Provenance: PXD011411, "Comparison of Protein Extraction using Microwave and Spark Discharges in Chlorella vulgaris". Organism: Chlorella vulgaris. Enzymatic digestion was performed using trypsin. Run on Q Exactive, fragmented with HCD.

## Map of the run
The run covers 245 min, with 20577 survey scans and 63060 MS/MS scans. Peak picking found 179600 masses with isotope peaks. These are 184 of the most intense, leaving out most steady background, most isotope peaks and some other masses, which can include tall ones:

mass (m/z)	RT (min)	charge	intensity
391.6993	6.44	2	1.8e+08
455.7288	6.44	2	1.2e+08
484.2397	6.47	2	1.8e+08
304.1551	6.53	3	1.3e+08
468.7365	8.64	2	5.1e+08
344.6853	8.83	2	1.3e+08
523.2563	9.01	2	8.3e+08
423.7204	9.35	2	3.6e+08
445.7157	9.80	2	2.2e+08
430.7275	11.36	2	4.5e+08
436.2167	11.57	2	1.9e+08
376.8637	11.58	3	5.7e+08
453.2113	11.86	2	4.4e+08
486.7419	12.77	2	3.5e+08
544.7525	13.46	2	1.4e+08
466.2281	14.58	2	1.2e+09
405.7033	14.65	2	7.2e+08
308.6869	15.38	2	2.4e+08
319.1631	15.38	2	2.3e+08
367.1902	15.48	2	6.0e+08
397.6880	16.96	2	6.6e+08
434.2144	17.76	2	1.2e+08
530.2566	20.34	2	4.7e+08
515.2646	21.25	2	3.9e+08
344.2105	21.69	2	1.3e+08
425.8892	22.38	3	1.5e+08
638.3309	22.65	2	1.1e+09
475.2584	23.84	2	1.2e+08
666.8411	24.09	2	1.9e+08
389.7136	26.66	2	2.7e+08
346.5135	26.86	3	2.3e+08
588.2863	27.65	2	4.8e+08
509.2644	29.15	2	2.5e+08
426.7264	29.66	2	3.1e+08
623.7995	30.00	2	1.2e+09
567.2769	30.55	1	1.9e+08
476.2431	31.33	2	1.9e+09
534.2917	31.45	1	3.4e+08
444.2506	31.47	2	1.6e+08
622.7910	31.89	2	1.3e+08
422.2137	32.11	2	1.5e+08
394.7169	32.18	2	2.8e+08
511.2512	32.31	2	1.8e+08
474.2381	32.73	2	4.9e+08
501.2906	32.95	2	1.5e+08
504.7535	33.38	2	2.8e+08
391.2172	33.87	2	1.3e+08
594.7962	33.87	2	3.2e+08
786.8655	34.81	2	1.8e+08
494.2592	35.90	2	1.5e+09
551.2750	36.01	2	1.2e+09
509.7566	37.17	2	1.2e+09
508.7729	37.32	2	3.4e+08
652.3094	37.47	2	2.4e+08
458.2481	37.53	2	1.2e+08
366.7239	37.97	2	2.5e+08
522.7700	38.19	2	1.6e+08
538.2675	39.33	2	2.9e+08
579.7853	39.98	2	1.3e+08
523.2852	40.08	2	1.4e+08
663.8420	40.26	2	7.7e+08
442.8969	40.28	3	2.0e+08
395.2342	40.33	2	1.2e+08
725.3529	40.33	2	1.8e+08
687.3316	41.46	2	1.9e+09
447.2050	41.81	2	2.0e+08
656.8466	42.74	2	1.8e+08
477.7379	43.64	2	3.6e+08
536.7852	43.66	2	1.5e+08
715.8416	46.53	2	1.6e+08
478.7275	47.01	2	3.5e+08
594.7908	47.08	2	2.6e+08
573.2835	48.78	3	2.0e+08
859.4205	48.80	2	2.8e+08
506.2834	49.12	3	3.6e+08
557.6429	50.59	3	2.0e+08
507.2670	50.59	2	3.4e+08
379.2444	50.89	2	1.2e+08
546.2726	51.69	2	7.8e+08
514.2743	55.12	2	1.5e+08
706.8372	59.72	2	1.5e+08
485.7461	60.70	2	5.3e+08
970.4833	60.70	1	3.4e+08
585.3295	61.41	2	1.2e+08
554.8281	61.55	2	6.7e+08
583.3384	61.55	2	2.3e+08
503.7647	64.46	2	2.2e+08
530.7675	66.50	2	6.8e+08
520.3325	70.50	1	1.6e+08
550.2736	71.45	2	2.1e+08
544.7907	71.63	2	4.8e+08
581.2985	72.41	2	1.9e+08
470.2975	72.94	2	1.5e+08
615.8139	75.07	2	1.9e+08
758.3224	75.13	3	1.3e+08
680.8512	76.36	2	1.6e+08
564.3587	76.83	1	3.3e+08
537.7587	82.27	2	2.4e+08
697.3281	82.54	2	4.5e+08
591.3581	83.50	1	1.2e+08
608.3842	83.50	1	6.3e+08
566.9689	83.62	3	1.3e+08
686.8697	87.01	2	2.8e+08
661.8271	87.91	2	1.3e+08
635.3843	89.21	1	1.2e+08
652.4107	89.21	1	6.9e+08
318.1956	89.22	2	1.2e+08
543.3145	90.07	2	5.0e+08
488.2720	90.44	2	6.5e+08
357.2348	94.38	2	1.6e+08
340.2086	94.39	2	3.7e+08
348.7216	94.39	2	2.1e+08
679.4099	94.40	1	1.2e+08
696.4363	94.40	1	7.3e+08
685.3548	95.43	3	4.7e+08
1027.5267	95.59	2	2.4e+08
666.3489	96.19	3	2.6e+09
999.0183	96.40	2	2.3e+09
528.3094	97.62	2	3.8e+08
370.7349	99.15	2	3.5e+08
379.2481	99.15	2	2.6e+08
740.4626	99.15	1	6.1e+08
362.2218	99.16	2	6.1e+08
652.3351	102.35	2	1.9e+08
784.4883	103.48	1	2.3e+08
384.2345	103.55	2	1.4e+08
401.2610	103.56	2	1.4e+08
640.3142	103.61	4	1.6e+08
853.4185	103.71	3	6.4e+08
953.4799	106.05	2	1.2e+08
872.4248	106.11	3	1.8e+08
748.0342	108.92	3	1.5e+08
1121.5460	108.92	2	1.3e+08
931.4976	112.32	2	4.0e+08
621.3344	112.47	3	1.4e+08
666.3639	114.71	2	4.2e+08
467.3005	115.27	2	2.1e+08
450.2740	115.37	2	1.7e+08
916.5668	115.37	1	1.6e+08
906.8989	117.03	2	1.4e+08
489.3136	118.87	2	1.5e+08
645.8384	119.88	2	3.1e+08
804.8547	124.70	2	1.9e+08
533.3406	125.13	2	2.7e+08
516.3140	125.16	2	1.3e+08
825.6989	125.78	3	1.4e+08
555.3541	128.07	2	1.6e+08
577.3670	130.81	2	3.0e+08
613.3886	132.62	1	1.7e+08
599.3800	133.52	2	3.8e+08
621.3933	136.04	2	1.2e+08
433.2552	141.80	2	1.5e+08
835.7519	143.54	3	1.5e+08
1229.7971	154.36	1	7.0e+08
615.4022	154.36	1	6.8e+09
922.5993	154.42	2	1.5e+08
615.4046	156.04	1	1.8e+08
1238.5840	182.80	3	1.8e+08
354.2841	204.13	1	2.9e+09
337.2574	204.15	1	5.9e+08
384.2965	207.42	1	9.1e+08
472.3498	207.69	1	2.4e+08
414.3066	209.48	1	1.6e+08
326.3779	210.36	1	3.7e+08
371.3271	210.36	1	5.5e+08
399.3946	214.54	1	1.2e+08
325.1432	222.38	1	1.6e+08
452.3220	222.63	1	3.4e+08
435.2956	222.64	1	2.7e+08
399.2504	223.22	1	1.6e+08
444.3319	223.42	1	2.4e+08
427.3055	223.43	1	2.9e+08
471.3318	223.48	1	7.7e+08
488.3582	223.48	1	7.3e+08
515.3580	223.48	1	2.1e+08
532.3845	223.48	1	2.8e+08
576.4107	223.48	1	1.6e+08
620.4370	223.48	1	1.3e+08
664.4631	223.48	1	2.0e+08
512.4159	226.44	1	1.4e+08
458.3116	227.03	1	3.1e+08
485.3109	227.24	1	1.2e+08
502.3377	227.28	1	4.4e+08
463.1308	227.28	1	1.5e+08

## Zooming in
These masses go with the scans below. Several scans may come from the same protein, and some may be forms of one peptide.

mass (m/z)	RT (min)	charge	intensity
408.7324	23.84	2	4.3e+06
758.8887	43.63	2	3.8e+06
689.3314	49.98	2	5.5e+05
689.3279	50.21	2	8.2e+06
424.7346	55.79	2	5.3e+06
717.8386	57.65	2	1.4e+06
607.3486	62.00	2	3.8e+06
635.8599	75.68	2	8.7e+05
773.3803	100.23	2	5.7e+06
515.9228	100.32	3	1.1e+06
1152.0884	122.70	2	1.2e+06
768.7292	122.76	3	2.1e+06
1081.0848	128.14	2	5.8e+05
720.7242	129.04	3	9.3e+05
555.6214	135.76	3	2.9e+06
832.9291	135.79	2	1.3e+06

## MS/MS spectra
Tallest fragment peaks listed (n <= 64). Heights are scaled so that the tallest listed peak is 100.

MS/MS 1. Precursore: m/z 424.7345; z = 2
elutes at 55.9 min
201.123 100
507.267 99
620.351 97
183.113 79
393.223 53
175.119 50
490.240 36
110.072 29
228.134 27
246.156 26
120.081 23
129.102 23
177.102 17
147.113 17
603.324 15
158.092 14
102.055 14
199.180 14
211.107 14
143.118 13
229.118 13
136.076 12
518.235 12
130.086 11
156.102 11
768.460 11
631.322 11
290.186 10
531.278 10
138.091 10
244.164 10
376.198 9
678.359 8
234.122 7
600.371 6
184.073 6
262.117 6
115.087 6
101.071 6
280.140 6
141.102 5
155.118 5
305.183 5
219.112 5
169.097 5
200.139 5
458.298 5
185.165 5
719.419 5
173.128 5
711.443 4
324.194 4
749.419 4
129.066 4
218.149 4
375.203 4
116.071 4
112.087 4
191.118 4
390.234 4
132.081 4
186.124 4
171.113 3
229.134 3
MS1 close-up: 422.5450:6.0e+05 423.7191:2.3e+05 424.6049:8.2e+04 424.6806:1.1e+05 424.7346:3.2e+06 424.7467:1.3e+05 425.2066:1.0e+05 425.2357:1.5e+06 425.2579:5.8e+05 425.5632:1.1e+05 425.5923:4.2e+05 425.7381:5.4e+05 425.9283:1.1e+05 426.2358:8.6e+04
Matches:
- EVLNFAR (99%)
From: NAD(P)-binding domain-containing protein (D9Q98_000565, A0A9D4TYC5)
Ion assignments: a1 102.055; imm(R-NH3) 112.087; imm(F) 120.081; y1-NH3 158.092; y1 175.119; internal FA-CO 191.118; internal LN-CO 200.139; a2 201.123; b2-H2O 211.107; internal FA 219.112; internal LN 228.134; b2 229.118; internal NF-CO 234.122; y2 246.156; internal NF 262.117; b3-H2O 324.194; internal LNF 375.203; y3-NH3 376.198; y3 393.223; y4-NH3 490.240; y4 507.267; y5 620.351; y6 719.419

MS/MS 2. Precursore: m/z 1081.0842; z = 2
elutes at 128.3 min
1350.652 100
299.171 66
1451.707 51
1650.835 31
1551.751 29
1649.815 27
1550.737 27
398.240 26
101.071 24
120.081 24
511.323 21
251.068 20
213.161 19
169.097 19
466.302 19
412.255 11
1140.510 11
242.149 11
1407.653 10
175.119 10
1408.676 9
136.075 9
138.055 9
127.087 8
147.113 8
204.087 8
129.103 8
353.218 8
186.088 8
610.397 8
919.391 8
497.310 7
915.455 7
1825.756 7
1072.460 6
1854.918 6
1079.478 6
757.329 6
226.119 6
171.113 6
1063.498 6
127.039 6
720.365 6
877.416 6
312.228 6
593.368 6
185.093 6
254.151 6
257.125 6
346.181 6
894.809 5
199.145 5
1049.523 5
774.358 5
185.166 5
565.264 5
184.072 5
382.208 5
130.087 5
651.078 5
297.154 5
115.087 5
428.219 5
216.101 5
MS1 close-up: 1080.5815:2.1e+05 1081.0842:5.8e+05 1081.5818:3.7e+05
Matches:
- IGQLVVVTPLGGGGGTGFFGGGGR at M+1 (90%)
From: NAD(P)-binding domain-containing protein (D9Q98_000565, A0A9D4TYC5)
Ion assignments: imm(Q) 101.071; imm(F) 120.081; b2 171.113; y1 175.119; internal LV-CO 185.166; internal GQ 186.088; internal VV 199.145; internal LV 213.161; internal QL 242.149; b3 299.171; internal LVV 312.228; y4 346.181; internal PLGGG 382.208; internal GQLV 398.240; b4 412.255; b5 511.323; b6-NH3 593.368; b6 610.397; y14 1140.510; y16 1350.652; y17 1451.707

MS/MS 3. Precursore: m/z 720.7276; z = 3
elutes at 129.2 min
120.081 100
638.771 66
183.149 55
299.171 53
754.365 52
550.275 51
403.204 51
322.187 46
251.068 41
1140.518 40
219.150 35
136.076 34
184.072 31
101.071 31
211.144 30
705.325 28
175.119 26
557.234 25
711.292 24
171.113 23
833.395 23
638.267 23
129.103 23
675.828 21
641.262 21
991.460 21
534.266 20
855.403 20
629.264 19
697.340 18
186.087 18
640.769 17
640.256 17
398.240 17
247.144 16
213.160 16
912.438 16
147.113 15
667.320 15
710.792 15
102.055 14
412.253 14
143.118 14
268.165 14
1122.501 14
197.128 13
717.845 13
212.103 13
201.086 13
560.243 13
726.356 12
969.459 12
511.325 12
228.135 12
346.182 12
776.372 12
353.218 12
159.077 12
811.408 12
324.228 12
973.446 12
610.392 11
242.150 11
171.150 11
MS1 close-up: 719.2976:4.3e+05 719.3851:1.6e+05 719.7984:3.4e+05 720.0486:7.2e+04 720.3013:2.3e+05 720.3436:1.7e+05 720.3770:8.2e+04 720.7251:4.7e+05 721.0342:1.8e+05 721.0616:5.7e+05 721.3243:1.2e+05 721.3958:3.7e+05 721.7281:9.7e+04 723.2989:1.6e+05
Matches:
- IGQLVVVTPLGGGGGTGFFGGGGR (90%)
From: NAD(P)-binding domain-containing protein (D9Q98_000565, A0A9D4TYC5)
Ion assignments: imm(Q) 101.071; imm(F) 120.081; a2 143.118; b2 171.113; y1 175.119; internal LGG 228.135; internal PLG 268.165; b3 299.171; y4 346.182; internal GQLV 398.240; y5 403.204; b4 412.253; b5 511.325; y6 550.275; b6 610.392; y16-NH3++ 667.320; y16++ 675.828; y7 697.340; y17-NH3++ 717.845; y17++ 726.356; y8 754.365; y9 855.403; y10 912.438; y11 969.459; y14-H2O 1122.501; y14 1140.518

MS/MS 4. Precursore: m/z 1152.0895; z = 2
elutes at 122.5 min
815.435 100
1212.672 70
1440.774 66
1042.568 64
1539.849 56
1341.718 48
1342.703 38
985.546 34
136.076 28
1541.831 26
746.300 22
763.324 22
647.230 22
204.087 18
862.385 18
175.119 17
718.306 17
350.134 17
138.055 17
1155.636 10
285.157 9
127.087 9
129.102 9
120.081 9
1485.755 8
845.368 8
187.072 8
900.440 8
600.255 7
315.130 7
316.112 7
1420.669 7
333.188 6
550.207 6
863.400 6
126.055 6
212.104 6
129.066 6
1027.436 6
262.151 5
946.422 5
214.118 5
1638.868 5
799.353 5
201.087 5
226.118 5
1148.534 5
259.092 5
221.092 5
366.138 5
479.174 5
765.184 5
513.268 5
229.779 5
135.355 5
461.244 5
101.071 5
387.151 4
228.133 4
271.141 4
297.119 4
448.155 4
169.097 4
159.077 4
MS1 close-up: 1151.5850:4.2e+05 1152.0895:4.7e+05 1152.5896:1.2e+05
Matches:
- YGEEANVVVEGLGGLPSGLQASR at M+1 (99%)
From: NAD(P)-binding domain-containing protein (D9Q98_000565, A0A9D4TYC5)
Ion assignments: imm(Q) 101.071; imm(Y) 136.076; internal AS 159.077; y1 175.119; internal GE 187.072; internal EA 201.087; internal NV 214.118; b2 221.092; internal GLG 228.133; internal EE 259.092; y2 262.151; internal ANV 285.157; internal EAN-H2O 297.119; internal EAN 315.130; internal GEE 316.112; y3 333.188; b3 350.134; internal GEEA 387.151; y4 461.244; b4 479.174; y11-NH3++ 513.268; b5 550.207; b6-NH3 647.230; b7-NH3 746.300; b7 763.324; y8 815.435; b8-NH3 845.368; b8 862.385; y10 985.546; y11 1042.568; y12 1155.636; y13 1212.672; y14 1341.718; y15 1440.774; y16 1539.849

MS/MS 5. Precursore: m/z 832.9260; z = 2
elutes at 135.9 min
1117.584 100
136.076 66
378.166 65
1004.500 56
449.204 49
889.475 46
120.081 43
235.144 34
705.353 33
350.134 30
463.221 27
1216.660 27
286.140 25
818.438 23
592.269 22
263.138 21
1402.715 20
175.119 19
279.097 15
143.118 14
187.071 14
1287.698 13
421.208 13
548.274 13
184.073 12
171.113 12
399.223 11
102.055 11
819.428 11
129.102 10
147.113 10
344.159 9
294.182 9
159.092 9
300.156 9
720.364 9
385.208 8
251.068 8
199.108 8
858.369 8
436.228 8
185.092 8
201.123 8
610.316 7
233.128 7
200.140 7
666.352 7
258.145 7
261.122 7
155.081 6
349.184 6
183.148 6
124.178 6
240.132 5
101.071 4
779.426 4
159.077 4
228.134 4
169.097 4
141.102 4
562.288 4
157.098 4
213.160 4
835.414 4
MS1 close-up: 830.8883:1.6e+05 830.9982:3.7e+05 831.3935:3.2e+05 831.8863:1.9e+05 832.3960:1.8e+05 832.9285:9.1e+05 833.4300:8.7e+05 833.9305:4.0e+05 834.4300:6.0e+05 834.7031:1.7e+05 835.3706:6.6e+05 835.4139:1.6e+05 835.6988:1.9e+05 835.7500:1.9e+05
Matches:
- VYDAVLDALLENSSR (99%)
From: NAD(P)-binding domain-containing protein (D9Q98_000565, A0A9D4TYC5)
Ion assignments: imm(E) 102.055; imm(Y) 136.076; internal AV-CO 143.118; internal DA-CO 159.077; internal AV 171.113; y1 175.119; internal DA 187.071; internal VL 213.160; a2 235.144; b2 263.138; internal YD 279.097; internal DAV 286.140; internal LDA 300.156; y3 349.184; internal YDA 350.134; b3 378.166; internal DAVL 399.223; a4 421.208; b4 449.204; y4 463.221; b5 548.274; y5 592.269; y6 705.353; y7 818.438; y8 889.475; y9 1004.500; y10 1117.584; y11 1216.660; y12 1287.698; y13 1402.715

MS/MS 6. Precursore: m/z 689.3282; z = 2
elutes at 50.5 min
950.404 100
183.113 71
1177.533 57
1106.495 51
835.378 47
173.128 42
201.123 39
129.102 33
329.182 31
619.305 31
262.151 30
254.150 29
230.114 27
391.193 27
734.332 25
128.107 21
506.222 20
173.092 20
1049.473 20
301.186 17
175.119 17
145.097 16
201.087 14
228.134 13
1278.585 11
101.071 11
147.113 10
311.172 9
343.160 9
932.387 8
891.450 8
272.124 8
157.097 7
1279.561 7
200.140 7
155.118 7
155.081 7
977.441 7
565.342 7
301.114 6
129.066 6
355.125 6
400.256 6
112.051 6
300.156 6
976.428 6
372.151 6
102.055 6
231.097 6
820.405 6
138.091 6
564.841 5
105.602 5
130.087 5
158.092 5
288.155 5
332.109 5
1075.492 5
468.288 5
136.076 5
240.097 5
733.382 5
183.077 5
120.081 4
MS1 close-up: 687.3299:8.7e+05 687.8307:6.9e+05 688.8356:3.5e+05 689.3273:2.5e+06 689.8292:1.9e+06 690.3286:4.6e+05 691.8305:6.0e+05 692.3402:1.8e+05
Matches:
- VTAGVDTDIDESR (99%)
From: NAD(P)-binding domain-containing protein (D9Q98_000565, A0A9D4TYC5)
Ion assignments: internal AG-CO 101.071; imm(E) 102.055; internal AG 129.066; internal GV-CO 129.102; internal TA-CO 145.097; internal TA-H2O 155.081; internal GV 157.097; y1-NH3 158.092; internal TA 173.092; a2 173.128; y1 175.119; b2-H2O 183.113; b2 201.123; internal AGV 228.134; internal TAG 230.114; b3-H2O 254.150; y2 262.151; internal GVD 272.124; a4 301.186; b4-H2O 311.172; b4 329.182; internal DTD 332.109; internal AGVD 343.160; y3 391.193; y4 506.222; y5 619.305; y6 734.332; y7 835.378; y8-H2O 932.387; y8 950.404; y9 1049.473; y10 1106.495; y11 1177.533; y12 1278.585

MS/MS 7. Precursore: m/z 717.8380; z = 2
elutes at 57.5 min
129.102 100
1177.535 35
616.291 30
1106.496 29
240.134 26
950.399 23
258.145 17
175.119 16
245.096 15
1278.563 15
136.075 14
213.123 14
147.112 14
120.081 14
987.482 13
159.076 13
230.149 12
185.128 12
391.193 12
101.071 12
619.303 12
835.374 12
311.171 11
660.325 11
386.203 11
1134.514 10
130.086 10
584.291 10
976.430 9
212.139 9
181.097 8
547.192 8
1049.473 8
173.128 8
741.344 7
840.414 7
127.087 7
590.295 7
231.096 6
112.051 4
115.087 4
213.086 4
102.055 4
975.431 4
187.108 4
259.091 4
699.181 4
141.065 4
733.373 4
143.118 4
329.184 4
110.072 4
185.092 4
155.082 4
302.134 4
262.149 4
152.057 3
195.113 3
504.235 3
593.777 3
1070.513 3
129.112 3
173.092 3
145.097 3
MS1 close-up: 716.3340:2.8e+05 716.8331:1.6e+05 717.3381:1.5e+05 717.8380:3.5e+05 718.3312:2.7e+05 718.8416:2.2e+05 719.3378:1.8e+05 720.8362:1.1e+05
Compared with scan 6, the neutral mass is about 57.02 Da heavier. Shared peaks include that scan's y2, y3, y5, y7, y8, y9, y10 and y11. Moved by the same mass: scan 6's b2 to 258.145, b4 to 386.203.
Matches:
- (+57.02)-VTAGVDTDIDESR (70%)
From: NAD(P)-binding domain-containing protein (D9Q98_000565, A0A9D4TYC5), if the peptide is right
Ion assignments: imm(E) 102.055; a1 129.102; imm(R) 129.112; internal TA-CO 145.097; internal TA-H2O 155.082; internal TA 173.092; y1 175.119; a2 230.149; b2-H2O 240.134; b2 258.145; y2 262.149; b3-H2O 311.171; b3 329.184; b4 386.203; y3 391.193; y5 619.303; y7 835.374; y8 950.399; y9 1049.473; y10 1106.496; y11 1177.535

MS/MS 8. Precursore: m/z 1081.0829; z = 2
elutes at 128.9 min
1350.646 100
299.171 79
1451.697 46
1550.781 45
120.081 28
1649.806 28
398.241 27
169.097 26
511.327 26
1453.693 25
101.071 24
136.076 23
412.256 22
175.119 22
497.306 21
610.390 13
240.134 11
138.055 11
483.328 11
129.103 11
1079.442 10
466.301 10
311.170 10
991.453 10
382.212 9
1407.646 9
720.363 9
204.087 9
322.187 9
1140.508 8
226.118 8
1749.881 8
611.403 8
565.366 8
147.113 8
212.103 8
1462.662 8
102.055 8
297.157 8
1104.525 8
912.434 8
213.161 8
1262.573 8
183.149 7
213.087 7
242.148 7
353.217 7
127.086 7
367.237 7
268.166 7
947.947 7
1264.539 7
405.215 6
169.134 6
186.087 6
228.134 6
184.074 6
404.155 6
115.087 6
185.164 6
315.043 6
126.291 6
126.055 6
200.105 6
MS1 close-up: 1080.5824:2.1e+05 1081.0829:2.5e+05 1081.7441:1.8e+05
Matches:
- IGQLVVVTPLGGGGGTGFFGGGGR at M+1 (90%)
From: NAD(P)-binding domain-containing protein (D9Q98_000565, A0A9D4TYC5)
Ion assignments: imm(Q) 101.071; imm(F) 120.081; y1 175.119; internal LV-CO 185.164; internal GQ 186.087; internal LV 213.161; internal LGG 228.134; internal QL 242.148; internal PLG 268.166; b3 299.171; internal GQLV 398.241; b4 412.256; a5 483.328; b5 511.327; b6 610.390; y10 912.434; y14 1140.508; y16 1350.646; y17 1451.697; y18 1550.781

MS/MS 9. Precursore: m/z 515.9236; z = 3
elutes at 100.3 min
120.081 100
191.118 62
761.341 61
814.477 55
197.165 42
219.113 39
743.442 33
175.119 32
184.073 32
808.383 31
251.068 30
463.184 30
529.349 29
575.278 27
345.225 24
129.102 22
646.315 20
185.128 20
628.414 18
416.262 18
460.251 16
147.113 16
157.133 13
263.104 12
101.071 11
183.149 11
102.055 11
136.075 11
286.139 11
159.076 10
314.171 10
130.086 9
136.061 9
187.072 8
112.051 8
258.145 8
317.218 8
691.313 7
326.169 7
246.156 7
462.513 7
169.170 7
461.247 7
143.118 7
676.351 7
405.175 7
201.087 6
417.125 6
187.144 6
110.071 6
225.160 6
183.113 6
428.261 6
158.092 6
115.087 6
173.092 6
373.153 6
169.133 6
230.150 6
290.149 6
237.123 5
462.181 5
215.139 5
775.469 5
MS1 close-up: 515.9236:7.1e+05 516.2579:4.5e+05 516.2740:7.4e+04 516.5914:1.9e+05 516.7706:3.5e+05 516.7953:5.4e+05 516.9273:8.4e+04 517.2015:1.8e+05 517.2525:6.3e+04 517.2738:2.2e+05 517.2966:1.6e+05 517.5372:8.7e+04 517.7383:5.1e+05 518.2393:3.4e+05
Matches:
- LAEFNPLDADDVAR (99%)
From: NAD(P)-binding domain-containing protein (D9Q98_000565, A0A9D4TYC5)
Ion assignments: imm(E) 102.055; imm(F) 120.081; a2 157.133; y1-NH3 158.092; y1 175.119; b2 185.128; y2 246.156; internal DVA 286.139; b3 314.171; internal PLD 326.169; y3 345.225; internal DADD 417.125; y4 460.251; b5 575.278; y6 646.315; y7 761.341
Probably mixed in: AFADVLAAVR, 2+, precursor 516.80. Ions: b2 219.113; b3 290.149; b4 405.175; y4 416.262; y5 529.349; y6 628.414; y7 743.442; y8 814.477

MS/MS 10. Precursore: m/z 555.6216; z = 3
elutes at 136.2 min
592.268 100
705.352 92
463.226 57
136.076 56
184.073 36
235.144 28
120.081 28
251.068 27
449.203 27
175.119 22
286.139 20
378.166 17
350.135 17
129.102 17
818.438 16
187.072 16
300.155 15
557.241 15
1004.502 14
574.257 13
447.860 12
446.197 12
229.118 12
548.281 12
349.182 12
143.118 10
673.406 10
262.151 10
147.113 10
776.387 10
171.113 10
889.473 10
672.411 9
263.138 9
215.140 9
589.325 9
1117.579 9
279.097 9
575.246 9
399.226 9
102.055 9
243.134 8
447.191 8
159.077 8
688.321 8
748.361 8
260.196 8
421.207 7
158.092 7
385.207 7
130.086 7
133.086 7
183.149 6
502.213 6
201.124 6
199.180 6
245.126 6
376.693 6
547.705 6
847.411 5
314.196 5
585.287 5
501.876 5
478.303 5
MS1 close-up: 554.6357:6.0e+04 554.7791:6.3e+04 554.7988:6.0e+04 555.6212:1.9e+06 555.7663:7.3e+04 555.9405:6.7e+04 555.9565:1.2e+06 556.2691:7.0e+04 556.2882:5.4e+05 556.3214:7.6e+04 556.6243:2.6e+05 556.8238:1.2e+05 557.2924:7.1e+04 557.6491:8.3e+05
The same neutral mass as scan 5, in a different charge state and at about the same time. Recurring here: scan 5's y3, y4, y5, y6, y7, y8, y9 and y10.
Matches:
- VYDAVLDALLENSSR (99%)
From: NAD(P)-binding domain-containing protein (D9Q98_000565, A0A9D4TYC5)
Ion assignments: imm(E) 102.055; imm(Y) 136.076; internal AV-CO 143.118; y1-NH3 158.092; internal DA-CO 159.077; internal AV 171.113; y1 175.119; internal DA 187.072; internal LD-CO 201.124; internal LE-CO 215.140; internal LD 229.118; a2 235.144; internal LE 243.134; b2-H2O 245.126; y2 262.151; b2 263.138; internal YD 279.097; internal DAV 286.139; internal LDA 300.155; y3 349.182; internal YDA 350.135; b3 378.166; internal DAVL 399.226; a4 421.207; y4-NH3 446.197; b4 449.203; y4 463.226; y5-H2O 574.257; y5-NH3 575.246; y5 592.268; y6-NH3 688.321; y6 705.352; b7 776.387; y7 818.438; b8 847.411; y8 889.473; y9 1004.502; y10 1117.579

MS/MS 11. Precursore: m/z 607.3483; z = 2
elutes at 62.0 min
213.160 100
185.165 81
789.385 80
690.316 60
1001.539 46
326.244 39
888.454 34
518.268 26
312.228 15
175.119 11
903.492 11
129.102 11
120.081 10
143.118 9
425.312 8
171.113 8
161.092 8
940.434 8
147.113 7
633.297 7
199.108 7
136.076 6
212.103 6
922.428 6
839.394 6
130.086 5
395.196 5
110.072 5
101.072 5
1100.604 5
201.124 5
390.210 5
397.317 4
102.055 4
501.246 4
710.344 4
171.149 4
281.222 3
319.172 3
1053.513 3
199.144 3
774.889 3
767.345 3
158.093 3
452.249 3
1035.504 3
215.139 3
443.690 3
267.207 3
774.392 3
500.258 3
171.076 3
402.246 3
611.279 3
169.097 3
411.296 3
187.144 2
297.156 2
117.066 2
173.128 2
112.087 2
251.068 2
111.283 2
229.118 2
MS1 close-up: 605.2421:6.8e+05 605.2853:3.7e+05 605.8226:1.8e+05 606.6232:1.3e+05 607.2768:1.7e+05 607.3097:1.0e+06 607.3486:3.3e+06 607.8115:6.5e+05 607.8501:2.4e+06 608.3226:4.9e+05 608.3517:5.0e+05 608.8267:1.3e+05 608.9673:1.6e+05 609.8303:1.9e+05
Matches:
- IVLVVGDQAGSR (99%)
From: NAD(P)-binding domain-containing protein (D9Q98_000565, A0A9D4TYC5)
Ion assignments: imm(Q) 101.072; imm(R-NH3) 112.087; y1-NH3 158.093; internal VV-CO 171.149; y1 175.119; a2 185.165; internal VV 199.144; b2 213.160; internal VLV 312.228; y3 319.172; b3 326.244; y4 390.210; y8++ 395.196; a4 397.317; internal VLVV 411.296; b4 425.312; y5-H2O 500.258; y5-NH3 501.246; y5 518.268; y6 633.297; y7 690.316; y8 789.385; y9 888.454; y10 1001.539; y11 1100.604

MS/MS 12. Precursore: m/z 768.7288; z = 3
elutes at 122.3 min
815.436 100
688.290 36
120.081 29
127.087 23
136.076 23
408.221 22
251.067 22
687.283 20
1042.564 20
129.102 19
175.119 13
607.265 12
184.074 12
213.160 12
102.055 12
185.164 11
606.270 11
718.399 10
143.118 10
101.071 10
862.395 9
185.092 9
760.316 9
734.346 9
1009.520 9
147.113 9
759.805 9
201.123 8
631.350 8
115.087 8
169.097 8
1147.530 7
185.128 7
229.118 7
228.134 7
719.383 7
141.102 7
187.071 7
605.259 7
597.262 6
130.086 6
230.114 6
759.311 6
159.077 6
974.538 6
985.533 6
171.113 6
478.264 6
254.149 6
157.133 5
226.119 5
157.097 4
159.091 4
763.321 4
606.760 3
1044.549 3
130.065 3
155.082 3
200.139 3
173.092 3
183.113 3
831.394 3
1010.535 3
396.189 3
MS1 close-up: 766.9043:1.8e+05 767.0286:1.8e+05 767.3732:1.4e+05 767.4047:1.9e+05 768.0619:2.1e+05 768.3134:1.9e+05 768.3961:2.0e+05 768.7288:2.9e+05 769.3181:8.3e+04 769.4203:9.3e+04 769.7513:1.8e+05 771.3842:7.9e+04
Matches:
- YGEEANVVVEGLGGLPSGLQASR at M+2 (90%)
From: NAD(P)-binding domain-containing protein (D9Q98_000565, A0A9D4TYC5)
Ion assignments: imm(Q) 101.071; imm(E) 102.055; imm(Y) 136.076; y1 175.119; internal GLG 228.134; y8++ 408.221; y6 631.350; b7 763.321; y8 815.436; b8 862.395; y10 985.533; y11 1042.564; b11 1147.530

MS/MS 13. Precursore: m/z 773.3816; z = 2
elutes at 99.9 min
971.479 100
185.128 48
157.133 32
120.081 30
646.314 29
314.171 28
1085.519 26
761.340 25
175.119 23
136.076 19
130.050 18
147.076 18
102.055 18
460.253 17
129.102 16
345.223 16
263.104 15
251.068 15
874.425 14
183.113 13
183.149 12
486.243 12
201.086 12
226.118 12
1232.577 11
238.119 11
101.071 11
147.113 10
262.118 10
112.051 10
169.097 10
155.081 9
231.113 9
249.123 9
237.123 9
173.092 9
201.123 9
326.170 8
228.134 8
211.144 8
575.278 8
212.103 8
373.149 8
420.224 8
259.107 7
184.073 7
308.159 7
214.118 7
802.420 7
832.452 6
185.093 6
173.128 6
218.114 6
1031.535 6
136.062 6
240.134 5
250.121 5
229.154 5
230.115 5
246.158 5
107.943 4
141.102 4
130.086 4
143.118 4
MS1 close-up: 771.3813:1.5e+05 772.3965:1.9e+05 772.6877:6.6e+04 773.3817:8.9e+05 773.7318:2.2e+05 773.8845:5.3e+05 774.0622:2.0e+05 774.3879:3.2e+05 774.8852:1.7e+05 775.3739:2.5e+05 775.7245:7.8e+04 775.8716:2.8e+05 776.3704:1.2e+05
Same neutral mass as scan 9, in a different charge state and at about the same time. Shared peaks include scan 9's b3, b5, y1, y2, y3, y4, y6 and y7.
Matches:
- LAEFNPLDADDVAR (99%)
From: NAD(P)-binding domain-containing protein (D9Q98_000565, A0A9D4TYC5)
Ion assignments: imm(E) 102.055; imm(F) 120.081; a2 157.133; internal AE-CO 173.092; y1 175.119; internal PL-CO 183.149; b2 185.128; internal AE 201.086; internal PL 211.144; internal NP 212.103; y2 246.158; internal FN 262.118; b3 314.171; internal PLD 326.170; y3 345.223; y4 460.253; y9++ 486.243; b5 575.278; y6 646.314; y7 761.340; y8 874.425; b9 971.479; y10 1085.519; y11 1232.577

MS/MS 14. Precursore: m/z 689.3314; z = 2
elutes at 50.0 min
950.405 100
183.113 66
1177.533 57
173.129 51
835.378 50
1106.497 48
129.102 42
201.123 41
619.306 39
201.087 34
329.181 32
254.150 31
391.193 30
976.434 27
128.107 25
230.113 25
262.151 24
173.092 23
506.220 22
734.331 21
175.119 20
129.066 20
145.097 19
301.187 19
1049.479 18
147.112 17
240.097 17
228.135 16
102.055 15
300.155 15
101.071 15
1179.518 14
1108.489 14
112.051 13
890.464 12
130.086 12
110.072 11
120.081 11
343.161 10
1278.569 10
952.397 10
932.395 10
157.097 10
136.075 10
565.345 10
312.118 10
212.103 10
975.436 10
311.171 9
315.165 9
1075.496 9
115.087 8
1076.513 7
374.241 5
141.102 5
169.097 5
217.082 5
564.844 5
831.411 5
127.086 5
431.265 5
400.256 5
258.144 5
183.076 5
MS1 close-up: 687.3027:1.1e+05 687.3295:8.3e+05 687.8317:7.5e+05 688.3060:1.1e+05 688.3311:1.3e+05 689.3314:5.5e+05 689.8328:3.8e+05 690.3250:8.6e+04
The same precursor as scan 6. Recurring here: that scan's y5, y6, y7, y8, y9, y10, y11 and y12.
Matches:
- VTAGVDTDIDESR (99%)
From: NAD(P)-binding domain-containing protein (D9Q98_000565, A0A9D4TYC5)
Ion assignments: internal AG-CO 101.071; imm(E) 102.055; internal AG 129.066; internal GV-CO 129.102; internal TA-CO 145.097; internal GV 157.097; internal TA 173.092; a2 173.129; y1 175.119; b2-H2O 183.113; b2 201.123; internal TAG-H2O 212.103; internal DT 217.082; internal AGV 228.135; internal TAG 230.113; b3-H2O 254.150; y2 262.151; a4 301.187; b4-H2O 311.171; b4 329.181; internal AGVD 343.161; y3 391.193; y4 506.220; y5 619.306; y6 734.331; y7 835.378; y8-H2O 932.395; y8 950.405; y9 1049.479; y10 1106.497; y11 1177.533; y12 1278.569

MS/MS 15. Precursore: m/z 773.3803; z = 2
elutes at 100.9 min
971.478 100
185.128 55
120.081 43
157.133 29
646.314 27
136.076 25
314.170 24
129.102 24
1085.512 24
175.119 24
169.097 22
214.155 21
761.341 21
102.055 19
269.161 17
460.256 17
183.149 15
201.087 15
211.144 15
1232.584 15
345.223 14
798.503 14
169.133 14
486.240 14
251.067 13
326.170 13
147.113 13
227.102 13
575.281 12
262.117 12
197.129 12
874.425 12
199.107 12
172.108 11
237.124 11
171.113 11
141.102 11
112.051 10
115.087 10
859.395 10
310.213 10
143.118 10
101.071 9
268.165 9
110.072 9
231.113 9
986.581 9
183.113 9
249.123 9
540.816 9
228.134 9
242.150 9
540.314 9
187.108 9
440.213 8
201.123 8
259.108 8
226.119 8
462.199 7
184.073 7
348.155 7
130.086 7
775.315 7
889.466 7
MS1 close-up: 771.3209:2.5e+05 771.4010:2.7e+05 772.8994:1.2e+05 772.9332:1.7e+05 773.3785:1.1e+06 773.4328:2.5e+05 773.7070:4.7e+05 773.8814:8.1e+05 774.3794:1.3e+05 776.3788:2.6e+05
The same precursor as scan 13. Shared peaks include that scan's y3, y4, y6, y7, y8, y9++, y10 and y11.
Matches:
- LAEFNPLDADDVAR (99%)
From: NAD(P)-binding domain-containing protein (D9Q98_000565, A0A9D4TYC5)
Ion assignments: imm(E) 102.055; imm(F) 120.081; internal VA-CO 143.118; a2 157.133; internal VA 171.113; y1 175.119; internal PL-CO 183.149; b2 185.128; internal AE 201.087; internal PL 211.144; internal FN 262.117; b3 314.170; internal PLD 326.170; y3 345.223; internal AEF 348.155; internal NPLD 440.213; y4 460.256; internal AEFN 462.199; y9++ 486.240; b5 575.281; y6 646.314; y7 761.341; y8 874.425; b9 971.478; y10 1085.512; y11 1232.584

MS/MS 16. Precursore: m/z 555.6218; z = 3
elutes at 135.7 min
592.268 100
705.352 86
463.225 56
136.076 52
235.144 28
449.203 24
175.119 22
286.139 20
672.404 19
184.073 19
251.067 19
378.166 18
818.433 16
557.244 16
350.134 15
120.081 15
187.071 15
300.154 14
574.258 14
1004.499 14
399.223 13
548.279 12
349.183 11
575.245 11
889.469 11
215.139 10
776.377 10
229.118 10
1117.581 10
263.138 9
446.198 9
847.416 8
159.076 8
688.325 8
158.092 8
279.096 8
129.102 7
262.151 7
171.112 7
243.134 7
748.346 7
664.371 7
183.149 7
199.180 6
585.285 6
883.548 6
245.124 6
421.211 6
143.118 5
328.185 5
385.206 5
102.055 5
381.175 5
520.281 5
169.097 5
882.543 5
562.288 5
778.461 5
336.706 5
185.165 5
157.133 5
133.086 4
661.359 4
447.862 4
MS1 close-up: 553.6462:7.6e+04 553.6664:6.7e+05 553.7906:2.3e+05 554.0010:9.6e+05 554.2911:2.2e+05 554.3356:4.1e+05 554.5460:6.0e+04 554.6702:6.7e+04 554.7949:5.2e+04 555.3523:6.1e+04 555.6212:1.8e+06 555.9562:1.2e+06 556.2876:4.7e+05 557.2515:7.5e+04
Same precursor as scan 10. Recurring here: that scan's y3, y4, y5, y6, y7, y8, y9 and y10.
Matches:
- VYDAVLDALLENSSR (99%)
From: NAD(P)-binding domain-containing protein (D9Q98_000565, A0A9D4TYC5)
Ion assignments: imm(E) 102.055; imm(Y) 136.076; internal AV-CO 143.118; y1-NH3 158.092; internal DA-CO 159.076; internal AV 171.112; y1 175.119; internal DA 187.071; internal LE-CO 215.139; internal LD 229.118; a2 235.144; internal LE 243.134; y2 262.151; b2 263.138; internal YD 279.096; internal DAV 286.139; internal LDA 300.154; internal VLD 328.185; y3 349.183; internal YDA 350.134; b3 378.166; internal DAVL 399.223; a4 421.211; y4-NH3 446.198; b4 449.203; y4 463.225; y5-H2O 574.258; y5-NH3 575.245; y5 592.268; b6 661.359; y6-NH3 688.325; y6 705.352; b7 776.377; y7 818.433; b8 847.416; y8 889.469; y9 1004.499; y10 1117.581

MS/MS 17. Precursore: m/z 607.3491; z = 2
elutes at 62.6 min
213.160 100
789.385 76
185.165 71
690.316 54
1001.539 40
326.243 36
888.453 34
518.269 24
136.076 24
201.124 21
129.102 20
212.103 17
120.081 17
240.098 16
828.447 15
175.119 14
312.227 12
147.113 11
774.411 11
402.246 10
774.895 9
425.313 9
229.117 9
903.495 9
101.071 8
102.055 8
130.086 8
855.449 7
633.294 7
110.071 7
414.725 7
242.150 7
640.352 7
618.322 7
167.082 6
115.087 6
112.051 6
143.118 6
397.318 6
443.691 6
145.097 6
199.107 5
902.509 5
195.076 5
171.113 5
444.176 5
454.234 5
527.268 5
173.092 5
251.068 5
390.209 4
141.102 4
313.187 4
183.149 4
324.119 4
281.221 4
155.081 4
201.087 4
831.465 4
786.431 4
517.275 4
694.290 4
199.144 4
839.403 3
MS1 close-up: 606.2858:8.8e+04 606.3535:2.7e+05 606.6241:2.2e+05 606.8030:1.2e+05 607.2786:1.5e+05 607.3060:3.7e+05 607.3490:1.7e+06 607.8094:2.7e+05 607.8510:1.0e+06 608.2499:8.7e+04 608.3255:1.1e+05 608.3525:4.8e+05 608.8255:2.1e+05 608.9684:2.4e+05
The same precursor as scan 11. The peaks in common include scan 11's y1, y4, y5, y6, y7, y8, y9 and y10.
Matches:
- IVLVVGDQAGSR (99%)
From: NAD(P)-binding domain-containing protein (D9Q98_000565, A0A9D4TYC5)
Ion assignments: imm(Q) 101.071; y1 175.119; a2 185.165; internal VV 199.144; b2 213.160; internal VLV 312.227; b3 326.243; y4 390.209; a4 397.318; b4 425.313; y5 518.269; y6 633.294; y7 690.316; y8 789.385; y9 888.453; y10 1001.539
Probably mixed in: ANHGNAEYSVGVTDAGVR, 3+, precursor 606.29. Ions: y4 402.246; y5 517.275; y6 618.322; b7 694.290; y8 774.411

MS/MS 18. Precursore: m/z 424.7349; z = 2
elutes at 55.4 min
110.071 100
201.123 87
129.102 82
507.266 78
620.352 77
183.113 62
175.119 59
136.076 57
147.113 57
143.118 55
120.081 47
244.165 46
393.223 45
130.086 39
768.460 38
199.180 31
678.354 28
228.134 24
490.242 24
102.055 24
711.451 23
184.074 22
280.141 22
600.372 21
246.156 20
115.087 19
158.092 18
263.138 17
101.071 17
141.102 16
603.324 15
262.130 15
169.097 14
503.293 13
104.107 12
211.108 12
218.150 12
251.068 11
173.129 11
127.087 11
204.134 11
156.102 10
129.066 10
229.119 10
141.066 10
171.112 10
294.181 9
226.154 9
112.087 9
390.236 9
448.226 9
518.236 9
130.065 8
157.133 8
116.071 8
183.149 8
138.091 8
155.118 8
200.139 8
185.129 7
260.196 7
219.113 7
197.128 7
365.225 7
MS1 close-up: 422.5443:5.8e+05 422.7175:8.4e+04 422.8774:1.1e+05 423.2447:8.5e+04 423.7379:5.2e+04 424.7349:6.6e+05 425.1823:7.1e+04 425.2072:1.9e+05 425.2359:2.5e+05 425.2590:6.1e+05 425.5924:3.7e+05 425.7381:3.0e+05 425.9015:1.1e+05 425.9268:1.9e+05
The same precursor as scan 1. The peaks in common include scan 1's b2, y1, y2, y3, y4 and y5.
Matches:
- EVLNFAR (95%)
From: NAD(P)-binding domain-containing protein (D9Q98_000565, A0A9D4TYC5)
Ion assignments: a1 102.055; imm(R-NH3) 112.087; imm(F) 120.081; y1-NH3 158.092; y1 175.119; a2 201.123; b2-H2O 211.108; b2 229.119; y2 246.156; y3 393.223; y4-NH3 490.242; y4 507.266; y5 620.352

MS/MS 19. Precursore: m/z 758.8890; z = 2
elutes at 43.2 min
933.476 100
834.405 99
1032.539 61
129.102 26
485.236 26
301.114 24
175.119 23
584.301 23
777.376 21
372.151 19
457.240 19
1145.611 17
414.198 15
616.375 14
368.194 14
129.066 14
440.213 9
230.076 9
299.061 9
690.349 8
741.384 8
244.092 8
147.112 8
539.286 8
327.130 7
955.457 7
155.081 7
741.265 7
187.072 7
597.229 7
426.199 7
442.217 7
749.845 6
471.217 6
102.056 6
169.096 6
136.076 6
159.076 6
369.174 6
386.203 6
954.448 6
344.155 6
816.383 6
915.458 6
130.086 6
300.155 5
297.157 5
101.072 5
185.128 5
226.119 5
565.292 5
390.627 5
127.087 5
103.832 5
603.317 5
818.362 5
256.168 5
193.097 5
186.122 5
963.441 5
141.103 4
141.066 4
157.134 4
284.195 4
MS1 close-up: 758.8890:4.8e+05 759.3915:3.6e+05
Matches:
- AGGDALVVGSSGQTAAR (99%)
From: NAD(P)-binding domain-containing protein (D9Q98_000565, A0A9D4TYC5)
Ion assignments: a2 101.072; b2 129.066; internal AL-CO 157.134; internal DA-CO 159.076; y1 175.119; internal AL 185.128; internal DA 187.072; internal GGD 230.076; internal GDA 244.092; internal ALV 284.195; internal DAL 300.155; b4 301.114; a5 344.155; b5 372.151; a6 457.240; b6 485.236; b7 584.301; y6 603.317; y7 690.349; y8 777.376; y9-H2O 816.383; y9 834.405; y10-H2O 915.458; y10 933.476; y11 1032.539; y12 1145.611

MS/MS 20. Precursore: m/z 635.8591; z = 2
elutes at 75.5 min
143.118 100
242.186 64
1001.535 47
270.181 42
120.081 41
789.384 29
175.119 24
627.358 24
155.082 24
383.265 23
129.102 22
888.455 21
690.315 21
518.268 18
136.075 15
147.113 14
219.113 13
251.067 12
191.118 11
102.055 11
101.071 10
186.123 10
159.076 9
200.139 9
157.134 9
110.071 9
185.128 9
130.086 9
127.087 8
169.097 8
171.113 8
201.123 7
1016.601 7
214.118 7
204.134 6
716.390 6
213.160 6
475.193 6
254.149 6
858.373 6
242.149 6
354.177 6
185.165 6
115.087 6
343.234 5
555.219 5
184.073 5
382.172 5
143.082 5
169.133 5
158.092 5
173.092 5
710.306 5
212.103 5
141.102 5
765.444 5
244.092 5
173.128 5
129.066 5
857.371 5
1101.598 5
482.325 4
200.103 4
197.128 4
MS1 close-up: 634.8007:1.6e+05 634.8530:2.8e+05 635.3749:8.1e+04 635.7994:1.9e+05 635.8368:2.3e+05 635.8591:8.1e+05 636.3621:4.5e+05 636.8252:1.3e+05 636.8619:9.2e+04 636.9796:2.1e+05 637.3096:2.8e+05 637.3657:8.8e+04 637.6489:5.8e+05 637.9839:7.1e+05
Against scan 17, the neutral mass is about 57.02 Da heavier. Recurring here: scan 17's y1, y5, y7, y8, y9 and y10. Shifted by that mass: that scan's b2 to 270.181, b3 to 383.265.
Matches:
- (+57.02)-IVLVVGDQAGSR (85%)
From: NAD(P)-binding domain-containing protein (D9Q98_000565, A0A9D4TYC5)
Ion assignments: imm(Q) 101.071; internal AG 129.066; a1 143.118; y1-NH3 158.092; b1 171.113; y1 175.119; internal VL-CO 185.165; internal QA 200.103; internal VL 213.160; a2 242.186; internal DQ 244.092; b2 270.181; b3 383.265; y5 518.268; y7 690.315; y8 789.384; y9 888.455; y10 1001.535

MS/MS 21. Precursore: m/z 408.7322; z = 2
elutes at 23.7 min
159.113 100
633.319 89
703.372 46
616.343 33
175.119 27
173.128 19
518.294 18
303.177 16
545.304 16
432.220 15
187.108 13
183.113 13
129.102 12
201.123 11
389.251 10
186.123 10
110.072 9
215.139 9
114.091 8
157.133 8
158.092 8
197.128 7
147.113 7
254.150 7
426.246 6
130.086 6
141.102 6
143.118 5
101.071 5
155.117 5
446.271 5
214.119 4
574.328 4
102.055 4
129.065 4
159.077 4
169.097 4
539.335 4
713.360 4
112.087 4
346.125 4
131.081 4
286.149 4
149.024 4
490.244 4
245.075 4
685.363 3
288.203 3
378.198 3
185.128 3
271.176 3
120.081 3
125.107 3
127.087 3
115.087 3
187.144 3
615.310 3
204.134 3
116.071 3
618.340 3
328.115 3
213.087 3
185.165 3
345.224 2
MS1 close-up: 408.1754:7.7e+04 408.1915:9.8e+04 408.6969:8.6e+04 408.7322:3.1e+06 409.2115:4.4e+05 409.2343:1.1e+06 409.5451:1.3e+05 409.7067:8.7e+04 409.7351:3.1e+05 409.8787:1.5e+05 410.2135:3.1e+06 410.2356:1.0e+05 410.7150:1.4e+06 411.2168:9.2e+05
Matches:
- LSALEQR (99%)
From: NAD(P)-binding domain-containing protein (D9Q98_000565, A0A9D4TYC5)
Ion assignments: imm(Q) 101.071; imm(E) 102.055; imm(R-NH3) 112.087; y1-NH3 158.092; a2 173.128; y1 175.119; b2-H2O 183.113; b2 201.123; b3-H2O 254.150; y2-NH3 286.149; y2 303.177; y3 432.220; y4 545.304; y5 616.343; y6-H2O 685.363; y6 703.372

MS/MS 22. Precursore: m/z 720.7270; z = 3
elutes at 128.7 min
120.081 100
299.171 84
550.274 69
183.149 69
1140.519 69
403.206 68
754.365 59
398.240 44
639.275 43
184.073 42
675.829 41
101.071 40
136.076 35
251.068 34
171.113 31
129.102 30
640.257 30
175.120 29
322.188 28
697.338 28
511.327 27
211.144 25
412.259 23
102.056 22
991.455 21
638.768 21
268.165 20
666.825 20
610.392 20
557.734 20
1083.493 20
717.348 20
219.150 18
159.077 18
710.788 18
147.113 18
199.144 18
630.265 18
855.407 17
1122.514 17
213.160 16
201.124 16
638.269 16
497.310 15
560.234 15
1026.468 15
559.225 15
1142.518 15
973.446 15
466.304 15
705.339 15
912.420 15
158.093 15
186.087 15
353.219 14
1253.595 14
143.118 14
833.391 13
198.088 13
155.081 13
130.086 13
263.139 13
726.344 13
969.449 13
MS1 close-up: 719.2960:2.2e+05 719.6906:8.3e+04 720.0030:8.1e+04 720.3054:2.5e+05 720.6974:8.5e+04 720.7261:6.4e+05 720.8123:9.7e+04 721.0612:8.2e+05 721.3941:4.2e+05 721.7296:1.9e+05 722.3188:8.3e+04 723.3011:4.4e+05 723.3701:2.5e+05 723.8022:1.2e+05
Same precursor as scan 3. Shared peaks include that scan's y7, y8, y9, y10, y11, y14, y16++ and y17++.
Matches:
- IGQLVVVTPLGGGGGTGFFGGGGR (90%)
From: NAD(P)-binding domain-containing protein (D9Q98_000565, A0A9D4TYC5)
Ion assignments: imm(Q) 101.071; imm(F) 120.081; a2 143.118; y1-NH3 158.093; internal GT 159.077; b2 171.113; y1 175.120; internal PL-CO 183.149; internal GQ 186.087; internal VV 199.144; internal VT 201.124; internal PL 211.144; internal LV 213.160; internal PLG 268.165; b3 299.171; internal GQLV 398.240; y5 403.206; b4 412.259; b5 511.327; y6 550.274; b6 610.392; y16-H2O++ 666.825; y16++ 675.829; y7 697.338; y17-H2O++ 717.348; y17++ 726.344; y8 754.365; y9 855.407; y10 912.420; y11 969.449; y12 1026.468; y13 1083.493; y14-H2O 1122.514; y14 1140.519; y15 1253.595

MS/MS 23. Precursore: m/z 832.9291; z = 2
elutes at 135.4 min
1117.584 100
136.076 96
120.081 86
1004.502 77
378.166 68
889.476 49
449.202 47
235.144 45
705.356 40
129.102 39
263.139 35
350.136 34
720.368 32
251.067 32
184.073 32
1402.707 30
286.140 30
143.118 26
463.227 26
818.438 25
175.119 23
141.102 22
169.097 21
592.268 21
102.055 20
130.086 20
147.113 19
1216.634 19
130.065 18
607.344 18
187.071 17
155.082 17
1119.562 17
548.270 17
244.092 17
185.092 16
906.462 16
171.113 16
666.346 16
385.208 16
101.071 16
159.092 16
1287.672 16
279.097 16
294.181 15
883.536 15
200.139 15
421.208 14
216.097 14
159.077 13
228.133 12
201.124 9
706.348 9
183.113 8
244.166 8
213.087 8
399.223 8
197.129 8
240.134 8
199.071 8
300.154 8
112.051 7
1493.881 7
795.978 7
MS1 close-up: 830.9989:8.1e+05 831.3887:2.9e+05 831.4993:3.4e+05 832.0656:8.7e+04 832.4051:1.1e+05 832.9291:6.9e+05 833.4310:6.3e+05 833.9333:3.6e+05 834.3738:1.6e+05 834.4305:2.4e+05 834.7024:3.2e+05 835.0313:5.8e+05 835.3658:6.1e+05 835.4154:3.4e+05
Same neutral mass as scan 16, in a different charge state and at about the same time. The peaks in common include scan 16's y1, y4, y5, y6, y7, y8, y9 and y10.
Matches:
- VYDAVLDALLENSSR (99%)
From: NAD(P)-binding domain-containing protein (D9Q98_000565, A0A9D4TYC5)
Ion assignments: imm(E) 102.055; imm(Y) 136.076; internal AV-CO 143.118; internal DA-CO 159.077; internal AV 171.113; y1 175.119; internal DA 187.071; internal EN-CO 216.097; a2 235.144; internal EN 244.092; b2 263.139; internal YD 279.097; internal DAV 286.140; internal LDA 300.154; internal YDA 350.136; b3 378.166; internal DAVL 399.223; a4 421.208; b4 449.202; y4 463.227; b5 548.270; y5 592.268; y6 705.356; y7 818.438; y8 889.476; y9 1004.502; y10 1117.584; y12 1287.672; y13 1402.707

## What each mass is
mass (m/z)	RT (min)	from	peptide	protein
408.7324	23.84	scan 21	LSALEQR	NAD(P)-binding domain-containing protein (A0A9D4TYC5)
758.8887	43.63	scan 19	AGGDALVVGSSGQTAAR	NAD(P)-binding domain-containing protein (A0A9D4TYC5)
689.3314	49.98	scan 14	VTAGVDTDIDESR	NAD(P)-binding domain-containing protein (A0A9D4TYC5)
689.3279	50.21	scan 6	VTAGVDTDIDESR	NAD(P)-binding domain-containing protein (A0A9D4TYC5)
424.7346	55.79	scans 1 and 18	EVLNFAR	NAD(P)-binding domain-containing protein (A0A9D4TYC5)
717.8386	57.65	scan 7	(+57.02)-VTAGVDTDIDESR (uncertain)	NAD(P)-binding domain-containing protein (A0A9D4TYC5), if the peptide is right
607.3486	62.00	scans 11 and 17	IVLVVGDQAGSR	NAD(P)-binding domain-containing protein (A0A9D4TYC5)
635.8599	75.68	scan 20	(+57.02)-IVLVVGDQAGSR	NAD(P)-binding domain-containing protein (A0A9D4TYC5)
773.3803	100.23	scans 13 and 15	LAEFNPLDADDVAR	NAD(P)-binding domain-containing protein (A0A9D4TYC5)
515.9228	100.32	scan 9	LAEFNPLDADDVAR	NAD(P)-binding domain-containing protein (A0A9D4TYC5)
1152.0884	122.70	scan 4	YGEEANVVVEGLGGLPSGLQASR at M+1	NAD(P)-binding domain-containing protein (A0A9D4TYC5)
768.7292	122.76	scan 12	YGEEANVVVEGLGGLPSGLQASR at M+2	NAD(P)-binding domain-containing protein (A0A9D4TYC5)
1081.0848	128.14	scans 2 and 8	IGQLVVVTPLGGGGGTGFFGGGGR at M+1	NAD(P)-binding domain-containing protein (A0A9D4TYC5)
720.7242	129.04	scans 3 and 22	IGQLVVVTPLGGGGGTGFFGGGGR	NAD(P)-binding domain-containing protein (A0A9D4TYC5)
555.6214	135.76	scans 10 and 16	VYDAVLDALLENSSR	NAD(P)-binding domain-containing protein (A0A9D4TYC5)
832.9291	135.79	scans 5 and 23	VYDAVLDALLENSSR	NAD(P)-binding domain-containing protein (A0A9D4TYC5)

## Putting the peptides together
- Scans 1, 2, 3, 4, 5, 6, 8, 9, 10, 11, 12, 13, 14, 15, 16, 17, 18, 19, 20, 21, 22 and 23: 9 peptides of NAD(P)-binding domain-containing protein (D9Q98_000565, A0A9D4TYC5). These scans cover residues 68-84, 96-115, 130-143, 151-162, 168-206, 214-220 and 243-265 of its 559 residues. Scan 7 may belong here too.